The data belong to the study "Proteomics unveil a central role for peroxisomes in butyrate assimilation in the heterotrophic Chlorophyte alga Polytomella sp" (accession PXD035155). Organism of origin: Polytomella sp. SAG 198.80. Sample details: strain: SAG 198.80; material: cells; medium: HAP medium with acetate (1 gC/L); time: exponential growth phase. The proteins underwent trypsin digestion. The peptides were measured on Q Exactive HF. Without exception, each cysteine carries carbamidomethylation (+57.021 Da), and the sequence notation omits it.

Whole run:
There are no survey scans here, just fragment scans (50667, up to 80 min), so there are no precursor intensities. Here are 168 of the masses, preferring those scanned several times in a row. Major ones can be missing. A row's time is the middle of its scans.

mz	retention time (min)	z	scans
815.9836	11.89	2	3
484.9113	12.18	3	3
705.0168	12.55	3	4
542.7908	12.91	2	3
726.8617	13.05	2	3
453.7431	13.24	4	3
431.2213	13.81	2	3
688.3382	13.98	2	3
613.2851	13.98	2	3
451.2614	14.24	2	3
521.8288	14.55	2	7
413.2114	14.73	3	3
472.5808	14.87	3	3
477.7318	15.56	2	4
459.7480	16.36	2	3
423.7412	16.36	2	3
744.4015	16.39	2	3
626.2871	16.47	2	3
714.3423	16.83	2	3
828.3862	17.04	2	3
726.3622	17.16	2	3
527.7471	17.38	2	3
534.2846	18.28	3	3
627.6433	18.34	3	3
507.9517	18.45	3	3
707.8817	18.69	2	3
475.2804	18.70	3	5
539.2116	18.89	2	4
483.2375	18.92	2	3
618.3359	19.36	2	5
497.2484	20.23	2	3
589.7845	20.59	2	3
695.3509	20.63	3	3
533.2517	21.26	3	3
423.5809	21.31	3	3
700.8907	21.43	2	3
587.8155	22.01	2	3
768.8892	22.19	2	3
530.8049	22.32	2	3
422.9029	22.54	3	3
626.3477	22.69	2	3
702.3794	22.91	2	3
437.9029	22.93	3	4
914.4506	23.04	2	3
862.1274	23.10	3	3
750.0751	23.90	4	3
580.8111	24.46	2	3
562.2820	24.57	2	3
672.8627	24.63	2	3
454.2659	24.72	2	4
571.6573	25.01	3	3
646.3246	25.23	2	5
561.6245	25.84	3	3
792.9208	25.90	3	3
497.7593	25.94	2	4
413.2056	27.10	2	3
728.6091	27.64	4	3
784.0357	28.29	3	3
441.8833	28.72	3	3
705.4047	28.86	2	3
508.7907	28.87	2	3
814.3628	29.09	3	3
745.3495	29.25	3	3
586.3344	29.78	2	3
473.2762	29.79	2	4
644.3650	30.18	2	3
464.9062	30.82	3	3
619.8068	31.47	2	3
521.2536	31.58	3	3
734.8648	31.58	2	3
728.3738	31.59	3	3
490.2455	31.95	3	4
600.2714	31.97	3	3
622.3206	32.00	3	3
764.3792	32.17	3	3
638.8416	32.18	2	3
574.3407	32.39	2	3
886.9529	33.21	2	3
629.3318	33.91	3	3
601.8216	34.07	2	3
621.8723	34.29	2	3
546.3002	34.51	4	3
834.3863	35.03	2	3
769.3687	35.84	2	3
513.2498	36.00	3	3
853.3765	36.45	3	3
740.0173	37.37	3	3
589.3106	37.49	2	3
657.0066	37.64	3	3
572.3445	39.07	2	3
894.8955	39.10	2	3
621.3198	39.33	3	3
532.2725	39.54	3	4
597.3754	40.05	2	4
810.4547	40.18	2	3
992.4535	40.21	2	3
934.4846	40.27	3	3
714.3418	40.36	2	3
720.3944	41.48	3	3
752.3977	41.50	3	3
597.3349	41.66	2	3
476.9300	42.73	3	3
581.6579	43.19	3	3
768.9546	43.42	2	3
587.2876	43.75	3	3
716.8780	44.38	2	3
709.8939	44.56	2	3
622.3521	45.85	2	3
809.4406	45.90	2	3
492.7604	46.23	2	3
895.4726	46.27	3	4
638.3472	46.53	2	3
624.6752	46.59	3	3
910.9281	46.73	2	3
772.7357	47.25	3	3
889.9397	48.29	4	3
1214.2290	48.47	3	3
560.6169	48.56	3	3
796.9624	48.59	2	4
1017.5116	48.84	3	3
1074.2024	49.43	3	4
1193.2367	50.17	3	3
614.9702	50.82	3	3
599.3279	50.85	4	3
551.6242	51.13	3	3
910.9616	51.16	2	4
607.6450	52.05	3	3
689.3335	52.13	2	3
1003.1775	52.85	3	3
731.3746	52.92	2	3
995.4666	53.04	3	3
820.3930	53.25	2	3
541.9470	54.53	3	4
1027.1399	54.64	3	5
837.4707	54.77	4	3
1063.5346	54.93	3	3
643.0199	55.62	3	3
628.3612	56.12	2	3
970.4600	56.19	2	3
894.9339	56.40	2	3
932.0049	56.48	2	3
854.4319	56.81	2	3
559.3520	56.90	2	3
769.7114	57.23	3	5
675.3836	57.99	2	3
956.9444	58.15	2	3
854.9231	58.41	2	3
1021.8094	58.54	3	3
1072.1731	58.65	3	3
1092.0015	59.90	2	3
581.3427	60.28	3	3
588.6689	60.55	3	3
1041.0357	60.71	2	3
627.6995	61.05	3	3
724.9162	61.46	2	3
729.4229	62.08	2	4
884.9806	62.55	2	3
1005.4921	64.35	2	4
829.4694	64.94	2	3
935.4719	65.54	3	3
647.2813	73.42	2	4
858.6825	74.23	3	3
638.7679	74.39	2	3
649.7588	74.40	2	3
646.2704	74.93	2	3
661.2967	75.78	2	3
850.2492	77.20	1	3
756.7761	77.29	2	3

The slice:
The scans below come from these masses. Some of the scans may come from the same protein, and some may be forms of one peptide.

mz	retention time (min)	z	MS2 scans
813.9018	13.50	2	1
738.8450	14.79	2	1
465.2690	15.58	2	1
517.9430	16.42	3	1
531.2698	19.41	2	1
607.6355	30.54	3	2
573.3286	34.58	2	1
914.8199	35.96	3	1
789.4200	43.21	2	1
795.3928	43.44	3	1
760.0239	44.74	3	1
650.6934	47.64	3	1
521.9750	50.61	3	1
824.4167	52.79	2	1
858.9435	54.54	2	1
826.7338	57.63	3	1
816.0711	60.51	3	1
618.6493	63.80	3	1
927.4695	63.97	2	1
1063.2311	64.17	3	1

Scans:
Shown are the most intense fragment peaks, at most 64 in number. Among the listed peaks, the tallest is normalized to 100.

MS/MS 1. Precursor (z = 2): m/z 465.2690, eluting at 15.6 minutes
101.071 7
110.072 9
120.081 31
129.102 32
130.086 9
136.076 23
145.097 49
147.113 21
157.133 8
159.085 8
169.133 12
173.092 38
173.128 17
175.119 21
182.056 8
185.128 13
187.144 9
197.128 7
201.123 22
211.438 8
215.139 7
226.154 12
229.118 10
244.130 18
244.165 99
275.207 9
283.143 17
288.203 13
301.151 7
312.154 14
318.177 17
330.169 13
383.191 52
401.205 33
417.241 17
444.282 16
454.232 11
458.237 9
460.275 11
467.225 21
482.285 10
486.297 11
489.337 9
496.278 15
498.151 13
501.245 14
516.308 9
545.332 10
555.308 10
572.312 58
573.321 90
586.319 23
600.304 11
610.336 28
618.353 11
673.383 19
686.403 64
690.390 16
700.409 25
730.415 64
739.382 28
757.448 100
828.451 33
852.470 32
ID: unidentified

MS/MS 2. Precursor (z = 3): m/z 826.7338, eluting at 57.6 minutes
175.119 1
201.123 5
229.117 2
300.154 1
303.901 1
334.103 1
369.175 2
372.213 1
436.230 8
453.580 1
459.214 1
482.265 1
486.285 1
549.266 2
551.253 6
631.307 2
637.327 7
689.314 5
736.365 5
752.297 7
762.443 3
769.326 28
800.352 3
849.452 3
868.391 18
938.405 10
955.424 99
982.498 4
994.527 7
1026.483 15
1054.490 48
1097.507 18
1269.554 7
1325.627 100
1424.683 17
ID: DLASIHPLFTDDVVSVW(+31.99)DFNR [very likely, 90%]
Fragment assignments:
175.119 y1
436.230 y3
551.253 y4
769.326 y5
868.391 y6
955.424 y7
1054.490 y8
229.117 b2
300.154 b3
637.327 b6
994.527 b9
1325.627 b12
1424.683 b13
752.297 y5-NH3
938.405 y7-NH3
369.175 b4-H2O
482.265 b5-H2O
201.123 a2
334.103 int(W(+31.99)D)
689.314 int(PLFTDD)

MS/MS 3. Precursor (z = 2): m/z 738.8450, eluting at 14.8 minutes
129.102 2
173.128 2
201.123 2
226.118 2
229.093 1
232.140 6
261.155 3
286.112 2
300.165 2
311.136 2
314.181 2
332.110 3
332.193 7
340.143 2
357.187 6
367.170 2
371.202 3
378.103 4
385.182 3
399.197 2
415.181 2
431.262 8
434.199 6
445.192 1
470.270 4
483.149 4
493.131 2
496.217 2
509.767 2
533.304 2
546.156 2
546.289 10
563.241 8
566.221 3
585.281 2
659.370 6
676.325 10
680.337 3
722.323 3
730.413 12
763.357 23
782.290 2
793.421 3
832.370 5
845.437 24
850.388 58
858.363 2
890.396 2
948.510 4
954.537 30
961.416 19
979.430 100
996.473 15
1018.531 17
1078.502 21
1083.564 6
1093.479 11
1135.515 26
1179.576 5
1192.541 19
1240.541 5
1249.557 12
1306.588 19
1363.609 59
ID: IGGGGGVESSLESDGR [near certain, 99%]
Fragment assignments:
232.140 y2
434.199 y4
563.241 y5
676.325 y6
763.357 y7
850.388 y8
979.430 y9
1078.502 y10
1135.515 y11
1192.541 y12
1249.557 y13
1306.588 y14
1363.609 y15
399.197 b6
832.370 y8-H2O
961.416 y9-H2O
371.202 a6
173.128 int(SL-CO)
201.123 int(SL)
229.093 int(GGGG)
332.110 int(ESD)
445.192 int(LESD)

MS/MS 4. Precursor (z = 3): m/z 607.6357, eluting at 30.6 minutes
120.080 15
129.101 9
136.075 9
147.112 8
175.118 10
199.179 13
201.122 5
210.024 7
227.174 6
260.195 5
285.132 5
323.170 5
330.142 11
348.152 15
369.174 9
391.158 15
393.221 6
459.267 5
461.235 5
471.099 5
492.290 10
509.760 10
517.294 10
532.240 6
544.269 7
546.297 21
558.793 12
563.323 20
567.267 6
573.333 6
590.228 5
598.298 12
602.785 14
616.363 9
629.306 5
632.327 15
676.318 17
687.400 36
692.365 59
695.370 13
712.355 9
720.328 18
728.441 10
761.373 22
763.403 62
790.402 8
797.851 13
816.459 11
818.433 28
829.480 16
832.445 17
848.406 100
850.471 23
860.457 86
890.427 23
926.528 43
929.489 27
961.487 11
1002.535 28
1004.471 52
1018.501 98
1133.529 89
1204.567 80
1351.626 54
ID: ILNEFADGLSEAEREK [near certain, 99%]
Fragment assignments:
147.112 y1
632.327 y5
761.373 y6
848.406 y7
961.487 y8
1018.501 y9
509.760 y9++
1133.529 y10
567.267 y10++
1204.567 y11
602.785 y11++
1351.626 y12
676.318 y12++
797.851 y14++
532.240 y14+++
227.174 b2
129.101 y1-H2O
544.269 y4-NH3
199.179 a2
201.122 int(LS)
330.142 int(EFA-H2O)
348.152 int(EFA)
391.158 int(NEF)
120.080 imm(F)

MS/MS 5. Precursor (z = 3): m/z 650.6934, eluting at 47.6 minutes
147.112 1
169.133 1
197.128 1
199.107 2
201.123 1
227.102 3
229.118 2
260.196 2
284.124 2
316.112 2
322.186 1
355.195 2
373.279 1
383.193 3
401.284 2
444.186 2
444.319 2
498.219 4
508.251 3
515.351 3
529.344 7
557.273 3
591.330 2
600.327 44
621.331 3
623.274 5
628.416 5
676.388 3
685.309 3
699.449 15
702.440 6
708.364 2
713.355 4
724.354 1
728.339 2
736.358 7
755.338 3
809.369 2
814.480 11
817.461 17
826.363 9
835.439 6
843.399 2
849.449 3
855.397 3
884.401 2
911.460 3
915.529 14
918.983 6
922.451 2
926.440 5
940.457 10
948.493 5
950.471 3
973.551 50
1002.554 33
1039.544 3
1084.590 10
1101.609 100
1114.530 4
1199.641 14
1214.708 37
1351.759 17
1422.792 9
ID: IDEAVAHIVSTDAVQLLR [near certain, 99%]
Fragment assignments:
401.284 y3
529.344 y4
628.416 y5
699.449 y6
814.480 y7
915.529 y8
1002.554 y9
1101.609 y10
1214.708 y11
1351.759 y12
676.388 y12++
1422.792 y13
918.983 y17++
229.118 b2
736.358 b7
849.449 b8
1084.590 y10-NH3
201.123 a2
708.364 a7
316.112 int(DEA)
322.186 int(AHI)

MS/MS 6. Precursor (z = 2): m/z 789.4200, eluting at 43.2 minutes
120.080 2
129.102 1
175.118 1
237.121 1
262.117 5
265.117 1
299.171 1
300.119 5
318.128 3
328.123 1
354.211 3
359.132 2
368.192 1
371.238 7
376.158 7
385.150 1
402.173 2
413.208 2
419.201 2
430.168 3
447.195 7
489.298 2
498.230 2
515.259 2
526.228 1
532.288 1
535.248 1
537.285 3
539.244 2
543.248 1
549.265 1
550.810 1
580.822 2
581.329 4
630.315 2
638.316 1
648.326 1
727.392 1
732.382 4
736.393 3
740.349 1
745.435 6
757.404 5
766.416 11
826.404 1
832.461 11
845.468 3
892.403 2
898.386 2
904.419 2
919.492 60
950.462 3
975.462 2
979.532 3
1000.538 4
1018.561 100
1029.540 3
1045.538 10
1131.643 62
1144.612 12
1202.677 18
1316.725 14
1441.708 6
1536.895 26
ID: FNNAIVSSFNIPVR [near certain, 99%]
Fragment assignments:
175.118 y1
371.238 y3
745.435 y6
832.461 y7
919.492 y8
1018.561 y9
1131.643 y10
1202.677 y11
1316.725 y12
262.117 b2
376.158 b3
447.195 b4
354.211 y3-NH3
359.132 b3-NH3
430.168 b4-NH3
543.248 b5-NH3
419.201 a4
299.171 int(NAI)
120.080 imm(F)

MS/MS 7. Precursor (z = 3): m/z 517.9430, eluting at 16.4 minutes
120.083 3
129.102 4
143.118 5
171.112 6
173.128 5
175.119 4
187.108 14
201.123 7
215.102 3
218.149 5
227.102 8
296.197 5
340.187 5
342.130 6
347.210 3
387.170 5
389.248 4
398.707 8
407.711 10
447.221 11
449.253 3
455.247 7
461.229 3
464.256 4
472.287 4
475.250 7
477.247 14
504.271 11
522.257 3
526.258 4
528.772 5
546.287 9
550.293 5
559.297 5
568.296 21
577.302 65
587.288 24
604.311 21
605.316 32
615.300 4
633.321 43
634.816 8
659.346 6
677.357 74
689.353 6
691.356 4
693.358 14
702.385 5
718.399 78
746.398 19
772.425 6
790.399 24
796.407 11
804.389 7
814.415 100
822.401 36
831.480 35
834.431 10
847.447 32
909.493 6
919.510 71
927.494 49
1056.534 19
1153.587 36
ID: VAIDPELHTVNSTR [near certain, 99%]
Fragment assignments:
175.119 y1
477.247 y4
677.357 y6
814.415 y7
407.711 y7++
927.494 y8
464.256 y8++
1056.534 y9
528.772 y9++
1153.587 y10
577.302 y10++
634.816 y11++
691.356 y12++
171.112 b2
689.353 b13++
659.346 y6-H2O
796.407 y7-H2O
398.707 y7-H2O++
909.493 y8-H2O
455.247 y8-H2O++
568.296 y10-H2O++
143.118 a2
173.128 int(TV-CO)
201.123 int(TV)
227.102 int(PE)
340.187 int(PEL)
342.130 int(DPE)
Probably mixed in: DVEFVNDAK (2+), giving b2 215.102, y2 218.149, y4 447.221, y5 546.287, y6 693.358, y7 822.401

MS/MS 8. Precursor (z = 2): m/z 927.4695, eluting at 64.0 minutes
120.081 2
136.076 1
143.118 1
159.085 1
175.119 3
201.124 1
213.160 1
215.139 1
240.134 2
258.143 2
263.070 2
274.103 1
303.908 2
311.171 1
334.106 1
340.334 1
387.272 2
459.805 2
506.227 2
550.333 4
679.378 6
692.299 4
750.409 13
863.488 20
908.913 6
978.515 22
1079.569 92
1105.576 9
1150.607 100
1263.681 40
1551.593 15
ID: GLSADM(+15.99)LATDLAEYLVR [near certain, 99%]
Fragment assignments:
175.119 y1
387.272 y3
550.333 y4
679.378 y5
750.409 y6
863.488 y7
978.515 y8
1079.569 y9
1150.607 y10
1263.681 y11
258.143 b3
240.134 b3-H2O
311.171 b4-H2O
143.118 a2
201.124 int(LS)
213.160 int(LV)
263.070 int(DM(+15.99))
274.103 int(SAD)
334.106 int(ADM(+15.99))
136.076 imm(Y)

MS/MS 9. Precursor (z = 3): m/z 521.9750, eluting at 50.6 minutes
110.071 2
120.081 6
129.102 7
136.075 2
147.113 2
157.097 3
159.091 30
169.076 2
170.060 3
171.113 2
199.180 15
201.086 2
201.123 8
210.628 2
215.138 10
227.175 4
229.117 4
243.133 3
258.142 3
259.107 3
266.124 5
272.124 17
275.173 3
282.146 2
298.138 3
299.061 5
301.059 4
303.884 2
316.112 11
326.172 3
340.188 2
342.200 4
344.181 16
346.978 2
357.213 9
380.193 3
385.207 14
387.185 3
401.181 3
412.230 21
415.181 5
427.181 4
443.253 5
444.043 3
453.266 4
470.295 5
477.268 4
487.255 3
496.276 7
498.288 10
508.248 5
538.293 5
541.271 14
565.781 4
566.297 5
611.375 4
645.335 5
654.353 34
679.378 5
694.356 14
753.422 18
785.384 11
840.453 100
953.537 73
ID: IIGVDIISVIEHQK [near certain, 99%]
Fragment assignments:
147.113 y1
275.173 y2
412.230 y3
541.271 y4
654.353 y5
753.422 y6
840.453 y7
953.537 y8
477.268 y8++
227.175 b2
498.288 b5
611.375 b6
129.102 y1-H2O
258.142 y2-NH3
199.180 a2
470.295 a5
157.097 int(GV)
171.113 int(IG)
201.123 int(IS)
215.138 int(IE-CO)
229.117 int(DI)
243.133 int(IE)
266.124 int(HQ)
272.124 int(GVD)
342.200 int(DII)
380.193 int(IEH)
385.207 int(IGVD)
508.248 int(IEHQ)
110.071 imm(H)

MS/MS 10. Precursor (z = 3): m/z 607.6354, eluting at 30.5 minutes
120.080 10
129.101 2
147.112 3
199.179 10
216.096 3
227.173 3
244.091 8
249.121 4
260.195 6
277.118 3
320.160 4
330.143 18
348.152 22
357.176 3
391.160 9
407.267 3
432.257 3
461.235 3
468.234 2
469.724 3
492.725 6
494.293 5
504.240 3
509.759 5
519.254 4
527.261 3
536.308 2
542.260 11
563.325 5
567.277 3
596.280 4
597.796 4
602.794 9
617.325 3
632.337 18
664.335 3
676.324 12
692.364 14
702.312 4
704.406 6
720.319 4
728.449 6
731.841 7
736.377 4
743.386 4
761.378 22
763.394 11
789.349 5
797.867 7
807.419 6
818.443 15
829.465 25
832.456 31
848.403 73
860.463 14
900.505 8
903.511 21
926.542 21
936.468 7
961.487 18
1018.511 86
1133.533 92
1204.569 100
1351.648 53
Same precursor as scan 4 and at about the same time. Recurring here: that scan's y9++, y10, y10++, y11, y11++, y12, y12++ and y14++.
ID: ILNEFADGLSEAEREK [near certain, 99%]
Fragment assignments:
147.112 y1
432.257 y3
632.337 y5
761.378 y6
848.403 y7
961.487 y8
1018.511 y9
509.759 y9++
1133.533 y10
567.277 y10++
1204.569 y11
602.794 y11++
1351.648 y12
676.324 y12++
797.867 y14++
227.173 b2
617.325 b5
129.101 y1-H2O
731.841 y13-H2O++
789.349 y14-NH3++
199.179 a2
216.096 int(NE-CO)
244.091 int(NE)
249.121 int(EF-CO)
277.118 int(EF)
330.143 int(EFA-H2O)
348.152 int(EFA)
357.176 int(LNE)
391.160 int(NEF)
504.240 int(LNEF)
120.080 imm(F)

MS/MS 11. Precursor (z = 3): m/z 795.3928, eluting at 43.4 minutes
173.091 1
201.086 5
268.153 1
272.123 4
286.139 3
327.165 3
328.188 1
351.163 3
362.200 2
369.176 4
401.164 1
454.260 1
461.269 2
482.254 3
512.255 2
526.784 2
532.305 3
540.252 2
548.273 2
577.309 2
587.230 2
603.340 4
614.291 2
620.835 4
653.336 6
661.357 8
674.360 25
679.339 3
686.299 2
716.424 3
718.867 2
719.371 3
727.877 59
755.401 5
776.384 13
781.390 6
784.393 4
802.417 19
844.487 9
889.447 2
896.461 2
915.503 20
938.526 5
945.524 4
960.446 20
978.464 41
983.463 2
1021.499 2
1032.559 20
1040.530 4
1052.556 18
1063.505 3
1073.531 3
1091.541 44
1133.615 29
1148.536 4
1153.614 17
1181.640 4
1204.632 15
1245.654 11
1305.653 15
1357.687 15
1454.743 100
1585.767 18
ID: AEAEADVLMPGFTHLQPAMTVR [near certain, 99%]
Fragment assignments:
577.309 y5
674.360 y6
802.417 y7
915.503 y8
1052.556 y9
526.784 y9++
1153.614 y10
1357.687 y12
1454.743 y13
727.877 y13++
1585.767 y14
201.086 b2
272.123 b3
401.164 b4
587.230 b6
686.299 b7
718.867 y13-H2O++
719.371 y13-NH3++
784.393 y14-H2O++
1148.536 y21-NH3++
173.091 a2
286.139 int(ADV)
540.252 int(PGFTH)
653.336 int(PGFTHL)

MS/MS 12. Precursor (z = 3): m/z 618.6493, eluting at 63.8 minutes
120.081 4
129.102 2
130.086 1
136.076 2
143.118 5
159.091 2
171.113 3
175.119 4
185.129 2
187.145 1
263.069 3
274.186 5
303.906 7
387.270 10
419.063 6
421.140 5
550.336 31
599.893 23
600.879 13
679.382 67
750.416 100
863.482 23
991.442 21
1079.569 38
The same neutral mass as scan 8, in a different charge state and at about the same time. Recurring here: scan 8's y1, y3, y4, y5, y6 and y9.
ID: GLSADM(+15.99)LATDLAEYLVR [near certain, 99%]
Fragment assignments:
175.119 y1
274.186 y2
387.270 y3
550.336 y4
679.382 y5
750.416 y6
1079.569 y9
171.113 b2
991.442 b10
143.118 a2
185.129 int(LA)
263.069 int(DM(+15.99))
421.140 int(SADM(+15.99))
136.076 imm(Y)

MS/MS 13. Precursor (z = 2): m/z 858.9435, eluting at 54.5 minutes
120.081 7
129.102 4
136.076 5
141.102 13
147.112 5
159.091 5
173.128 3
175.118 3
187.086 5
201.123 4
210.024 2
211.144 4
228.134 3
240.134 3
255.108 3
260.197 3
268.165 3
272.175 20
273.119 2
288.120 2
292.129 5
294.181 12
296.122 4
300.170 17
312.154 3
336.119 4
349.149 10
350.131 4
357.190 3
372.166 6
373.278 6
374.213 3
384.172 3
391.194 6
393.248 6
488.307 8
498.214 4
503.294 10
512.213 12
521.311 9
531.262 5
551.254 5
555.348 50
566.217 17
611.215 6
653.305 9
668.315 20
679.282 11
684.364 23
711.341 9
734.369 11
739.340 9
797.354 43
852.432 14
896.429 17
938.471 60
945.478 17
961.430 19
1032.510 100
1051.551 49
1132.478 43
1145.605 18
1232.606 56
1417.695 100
ID: LWGQSISNFYQVFK [near certain, 99%]
Fragment assignments:
147.112 y1
294.181 y2
393.248 y3
521.311 y4
684.364 y5
945.478 y7
1032.510 y8
1145.605 y9
1232.606 y10
1417.695 y12
300.170 b2
357.190 b3
129.102 y1-H2O
503.294 y4-H2O
272.175 a2
173.128 int(SI-CO)
201.123 int(SI)
228.134 int(QV)
255.108 int(GQS-H2O)
273.119 int(GQS)
292.129 int(YQ)
349.149 int(SNF)
372.166 int(WGQ)
391.194 int(YQV)
512.213 int(SNFY)
120.081 imm(F)
136.076 imm(Y)
159.091 imm(W)

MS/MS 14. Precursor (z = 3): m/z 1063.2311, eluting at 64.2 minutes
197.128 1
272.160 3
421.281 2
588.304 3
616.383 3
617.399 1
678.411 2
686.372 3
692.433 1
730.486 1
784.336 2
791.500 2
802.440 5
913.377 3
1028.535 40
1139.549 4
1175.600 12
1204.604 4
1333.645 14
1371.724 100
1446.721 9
ID: TAVVPPILPVIDDEDEIPVFPEGEASLGLR [very likely, 90%]
Fragment assignments:
802.440 y8
1028.535 y10
1175.600 y11
588.304 y11++
1371.724 y13
686.372 y13++
272.160 b3
678.411 b7
791.500 b8
197.128 int(VP)
421.281 int(PPIL)
617.399 int(PPILPV)

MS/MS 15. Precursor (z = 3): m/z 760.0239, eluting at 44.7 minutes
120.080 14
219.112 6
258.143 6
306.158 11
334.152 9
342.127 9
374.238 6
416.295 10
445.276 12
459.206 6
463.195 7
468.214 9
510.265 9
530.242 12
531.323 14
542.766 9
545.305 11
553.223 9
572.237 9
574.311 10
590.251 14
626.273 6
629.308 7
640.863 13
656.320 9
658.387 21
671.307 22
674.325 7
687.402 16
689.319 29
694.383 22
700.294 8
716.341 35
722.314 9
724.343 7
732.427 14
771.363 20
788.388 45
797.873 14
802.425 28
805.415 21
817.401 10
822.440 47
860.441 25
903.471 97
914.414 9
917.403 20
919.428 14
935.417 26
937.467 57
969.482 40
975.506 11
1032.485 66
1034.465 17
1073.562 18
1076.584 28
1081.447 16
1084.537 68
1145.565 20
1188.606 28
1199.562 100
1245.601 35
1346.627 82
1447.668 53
ID: LPEDAGTFTFDFDQYDLKR [near certain, 99%]
Fragment assignments:
416.295 y3
531.323 y4
694.383 y5
822.440 y6
937.467 y7
1084.537 y8
542.766 y8++
1199.562 y9
1346.627 y10
1447.668 y11
724.343 y11++
797.873 y12++
1034.465 y17++
805.415 y6-NH3
914.414 b9-H2O
342.127 int(PED)
120.080 imm(F)

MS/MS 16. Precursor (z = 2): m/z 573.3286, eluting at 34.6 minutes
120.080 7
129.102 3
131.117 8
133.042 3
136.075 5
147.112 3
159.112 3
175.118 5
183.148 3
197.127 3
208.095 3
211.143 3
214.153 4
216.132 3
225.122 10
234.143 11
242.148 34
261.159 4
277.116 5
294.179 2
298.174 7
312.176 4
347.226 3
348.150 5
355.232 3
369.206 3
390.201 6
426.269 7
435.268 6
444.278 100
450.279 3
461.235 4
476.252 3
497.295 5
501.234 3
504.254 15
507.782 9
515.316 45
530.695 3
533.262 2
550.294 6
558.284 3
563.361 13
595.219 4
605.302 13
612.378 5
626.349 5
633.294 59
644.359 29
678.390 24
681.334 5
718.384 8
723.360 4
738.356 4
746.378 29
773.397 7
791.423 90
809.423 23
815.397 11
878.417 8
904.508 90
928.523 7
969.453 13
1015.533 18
ID: LQIFEAPLSK [near certain, 99%]
Fragment assignments:
147.112 y1
234.143 y2
347.226 y3
444.278 y4
515.316 y5
644.359 y6
791.423 y7
904.508 y8
242.148 b2
355.232 b3
129.102 y1-H2O
216.132 y2-H2O
426.269 y4-H2O
626.349 y6-H2O
1015.533 y9-NH3
507.782 y9-H2O++
225.122 b2-NH3
214.153 a2
183.148 int(PL-CO)
211.143 int(PL)
261.159 int(IF)
277.116 int(FE)
298.174 int(PLS)
390.201 int(IFE)
461.235 int(IFEA)
120.080 imm(F)

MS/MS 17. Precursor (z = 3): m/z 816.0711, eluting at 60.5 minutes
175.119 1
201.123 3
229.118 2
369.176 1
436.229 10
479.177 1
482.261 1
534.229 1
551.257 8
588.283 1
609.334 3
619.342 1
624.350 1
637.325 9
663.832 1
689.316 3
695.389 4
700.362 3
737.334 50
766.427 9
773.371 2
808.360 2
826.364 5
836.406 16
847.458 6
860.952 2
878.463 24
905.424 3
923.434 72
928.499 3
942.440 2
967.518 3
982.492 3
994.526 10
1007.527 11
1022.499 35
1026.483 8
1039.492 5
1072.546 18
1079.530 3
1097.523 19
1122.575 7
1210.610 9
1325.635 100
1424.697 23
Compared with scan 2, the neutral mass is about 31.99 Da lighter. The peaks in common include that scan's b2, b6, b9, b12, b13, y1, y3 and y4. Shifted by that mass: that scan's y5 to 737.334, y6 to 836.406, y7 to 923.434, y8 to 1022.499.
ID: DLASIHPLFTDDVVSVWDFNR [near certain, 99%]
Fragment assignments:
175.119 y1
436.229 y3
551.257 y4
737.334 y5
369.176 y5++
836.406 y6
923.434 y7
1022.499 y8
229.118 b2
637.325 b6
847.458 b8
994.526 b9
1210.610 b11
1325.635 b12
1424.697 b13
1079.530 b19++
534.229 y4-NH3
905.424 y7-H2O
482.261 b5-H2O
201.123 a2
609.334 a6
479.177 int(FTDD)
689.316 int(PLFTDD)

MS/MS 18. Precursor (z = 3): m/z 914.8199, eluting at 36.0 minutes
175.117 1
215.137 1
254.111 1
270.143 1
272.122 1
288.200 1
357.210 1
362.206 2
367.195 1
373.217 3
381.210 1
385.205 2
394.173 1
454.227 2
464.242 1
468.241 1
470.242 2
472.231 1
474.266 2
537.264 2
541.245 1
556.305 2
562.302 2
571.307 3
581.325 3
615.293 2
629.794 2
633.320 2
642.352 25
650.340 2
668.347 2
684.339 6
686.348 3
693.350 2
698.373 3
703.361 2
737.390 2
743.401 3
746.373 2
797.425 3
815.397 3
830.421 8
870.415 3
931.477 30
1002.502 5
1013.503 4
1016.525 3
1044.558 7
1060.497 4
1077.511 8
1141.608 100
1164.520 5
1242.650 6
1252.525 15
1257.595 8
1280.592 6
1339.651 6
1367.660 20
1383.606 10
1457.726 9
ID: LTPSSLPTTATTLTNTPITSTPATPTR selected as M+1 [very likely, 85%]
Fragment assignments:
175.117 y1
373.217 y3
474.266 y4
642.352 y6
743.401 y7
830.421 y8
931.477 y9
1044.558 y10
1141.608 y11
571.307 y11++
1242.650 y12
1457.726 y14
215.137 b2
797.425 b8
562.302 y11-H2O++
1339.651 y13-NH3
381.210 b4-H2O
468.241 b5-H2O
581.325 b6-H2O
254.111 int(PSS-H2O)
270.143 int(TPA)
272.122 int(PSS)
367.195 int(PATP)
385.205 int(PSSL)

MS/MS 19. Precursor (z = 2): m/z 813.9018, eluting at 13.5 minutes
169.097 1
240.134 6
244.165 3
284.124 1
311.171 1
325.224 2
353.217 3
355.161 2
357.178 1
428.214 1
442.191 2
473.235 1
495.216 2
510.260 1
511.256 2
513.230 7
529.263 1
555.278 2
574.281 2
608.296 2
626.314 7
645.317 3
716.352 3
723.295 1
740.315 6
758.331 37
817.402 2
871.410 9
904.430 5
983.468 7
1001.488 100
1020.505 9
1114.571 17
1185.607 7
ID: ASDPAALPSTAATNDPK [near certain, 99%]
Fragment assignments:
244.165 y2
473.235 y4
574.281 y5
645.317 y6
716.352 y7
817.402 y8
904.430 y9
1001.488 y10
1114.571 y11
1185.607 y12
442.191 b5
513.230 b6
626.314 b7
983.468 y10-H2O
495.216 b6-H2O
608.296 b7-H2O
169.097 int(PA)
240.134 int(PAA)
284.124 int(DPA)
353.217 int(PAAL)
355.161 int(DPAA)
357.178 int(PSTA)
428.214 int(PSTAA)
529.263 int(PSTAAT)

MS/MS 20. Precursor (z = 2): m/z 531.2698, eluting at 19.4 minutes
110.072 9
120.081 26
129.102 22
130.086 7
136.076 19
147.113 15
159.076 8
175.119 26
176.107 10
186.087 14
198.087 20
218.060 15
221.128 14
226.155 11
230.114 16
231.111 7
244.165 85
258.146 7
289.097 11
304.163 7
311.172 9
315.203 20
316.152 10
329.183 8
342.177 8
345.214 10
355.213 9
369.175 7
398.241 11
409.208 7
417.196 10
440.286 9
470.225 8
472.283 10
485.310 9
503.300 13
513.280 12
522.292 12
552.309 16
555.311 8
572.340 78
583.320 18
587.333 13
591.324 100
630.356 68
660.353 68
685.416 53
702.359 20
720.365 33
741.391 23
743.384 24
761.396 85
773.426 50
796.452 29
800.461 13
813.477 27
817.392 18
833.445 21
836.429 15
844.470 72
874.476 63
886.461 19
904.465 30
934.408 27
ID: GCALSDLTPK [near certain, 99%]
Fragment assignments:
147.113 y1
244.165 y2
345.214 y3
660.353 y6
844.470 y8
218.060 b2
289.097 b3
129.102 y1-H2O
130.086 y1-NH3
226.155 y2-H2O
440.286 y4-H2O
555.311 y5-H2O
316.152 int(LSD)
417.196 int(SDLT)

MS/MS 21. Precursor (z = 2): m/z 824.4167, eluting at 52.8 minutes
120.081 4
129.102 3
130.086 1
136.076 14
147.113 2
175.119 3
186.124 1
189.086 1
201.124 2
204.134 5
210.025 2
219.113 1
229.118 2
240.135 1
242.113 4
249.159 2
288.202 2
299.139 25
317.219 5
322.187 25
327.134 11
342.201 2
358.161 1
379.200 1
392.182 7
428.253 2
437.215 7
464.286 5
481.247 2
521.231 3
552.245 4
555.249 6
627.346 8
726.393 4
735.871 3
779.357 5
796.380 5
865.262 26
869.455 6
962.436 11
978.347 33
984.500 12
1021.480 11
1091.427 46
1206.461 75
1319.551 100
ID: TSAFEKDLEYFLGK [near certain, 99%]
Fragment assignments:
147.113 y1
204.134 y2
317.219 y3
464.286 y4
627.346 y5
984.500 y8
189.086 b2
779.357 b7
1021.480 b9
129.102 y1-H2O
130.086 y1-NH3
186.124 y2-H2O
242.113 b3-H2O
120.081 imm(F)
136.076 imm(Y)

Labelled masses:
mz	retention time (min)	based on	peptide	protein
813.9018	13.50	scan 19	ASDPAALPSTAATNDPK	Small-subunit processome Utp12 domain-containing protein (A0A7S0Y9E1)
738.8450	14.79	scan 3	IGGGGGVESSLESDGR	Small-subunit processome Utp12 domain-containing protein (A0A7S0Y9E1)
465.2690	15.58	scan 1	unknown	-
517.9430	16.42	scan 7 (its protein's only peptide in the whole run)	VAIDPELHTVNSTR	Uncharacterized protein (A0A7S0YCZ1) (rests on one peptide)
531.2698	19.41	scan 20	GCALSDLTPK	argininosuccinate lyase (A0A7S0VKC7)
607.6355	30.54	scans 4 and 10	ILNEFADGLSEAEREK	Heme oxygenase (A0A7S0Y954)
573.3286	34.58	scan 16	LQIFEAPLSK	Heme oxygenase (A0A7S0Y954)
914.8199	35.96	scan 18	LTPSSLPTTATTLTNTPITSTPATPTR selected as M+1	Small-subunit processome Utp12 domain-containing protein (A0A7S0Y9E1)
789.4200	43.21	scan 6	FNNAIVSSFNIPVR	Heme oxygenase (A0A7S0Y954)
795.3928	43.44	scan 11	AEAEADVLMPGFTHLQPAMTVR	argininosuccinate lyase (A0A7S0VKC7)
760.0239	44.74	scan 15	LPEDAGTFTFDFDQYDLKR	Heme oxygenase (A0A7S0Y954)
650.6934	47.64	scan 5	IDEAVAHIVSTDAVQLLR	Small-subunit processome Utp12 domain-containing protein (A0A7S0Y9E1)
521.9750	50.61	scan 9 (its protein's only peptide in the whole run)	IIGVDIISVIEHQK	VASt domain-containing protein (A0A7S0UVY7) (rests on one peptide)
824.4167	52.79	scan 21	TSAFEKDLEYFLGK	Heme oxygenase (A0A7S0Y954)
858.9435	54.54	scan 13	LWGQSISNFYQVFK	Heme oxygenase (A0A7S0Y954)
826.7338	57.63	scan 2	DLASIHPLFTDDVVSVW(+31.99)DFNR	argininosuccinate lyase (A0A7S0VKC7)
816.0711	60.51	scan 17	DLASIHPLFTDDVVSVWDFNR	argininosuccinate lyase (A0A7S0VKC7)
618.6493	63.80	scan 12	GLSADM(+15.99)LATDLAEYLVR	argininosuccinate lyase (A0A7S0VKC7)
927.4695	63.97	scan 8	GLSADM(+15.99)LATDLAEYLVR	argininosuccinate lyase (A0A7S0VKC7)
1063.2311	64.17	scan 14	TAVVPPILPVIDDEDEIPVFPEGEASLGLR	Small-subunit processome Utp12 domain-containing protein (A0A7S0Y9E1)

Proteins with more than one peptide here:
- Scans 2, 8, 11, 12, 17 and 20: 4 peptides of argininosuccinate lyase (PPAR00522_LOCUS21119, A0A7S0VKC7, Polytomella parva). These scans cover residues 185-206, 402-418 and 441-471 of its 499 residues.
- Scans 3, 5, 14, 18 and 19: 5 peptides of Small-subunit processome Utp12 domain-containing protein (PPAR00522_LOCUS497, A0A7S0Y9E1, Polytomella parva). These scans cover residues 232-258, 513-529, 538-567, 692-707 and 723-740 of its 895 residues.
- Scans 4, 6, 10, 13, 15, 16 and 21: 6 peptides of Heme oxygenase (PPAR00522_LOCUS3489, A0A7S0Y954, Polytomella parva). These scans cover residues 53-66, 81-90, 94-107, 165-183, 191-206 and 217-230 of its 267 residues.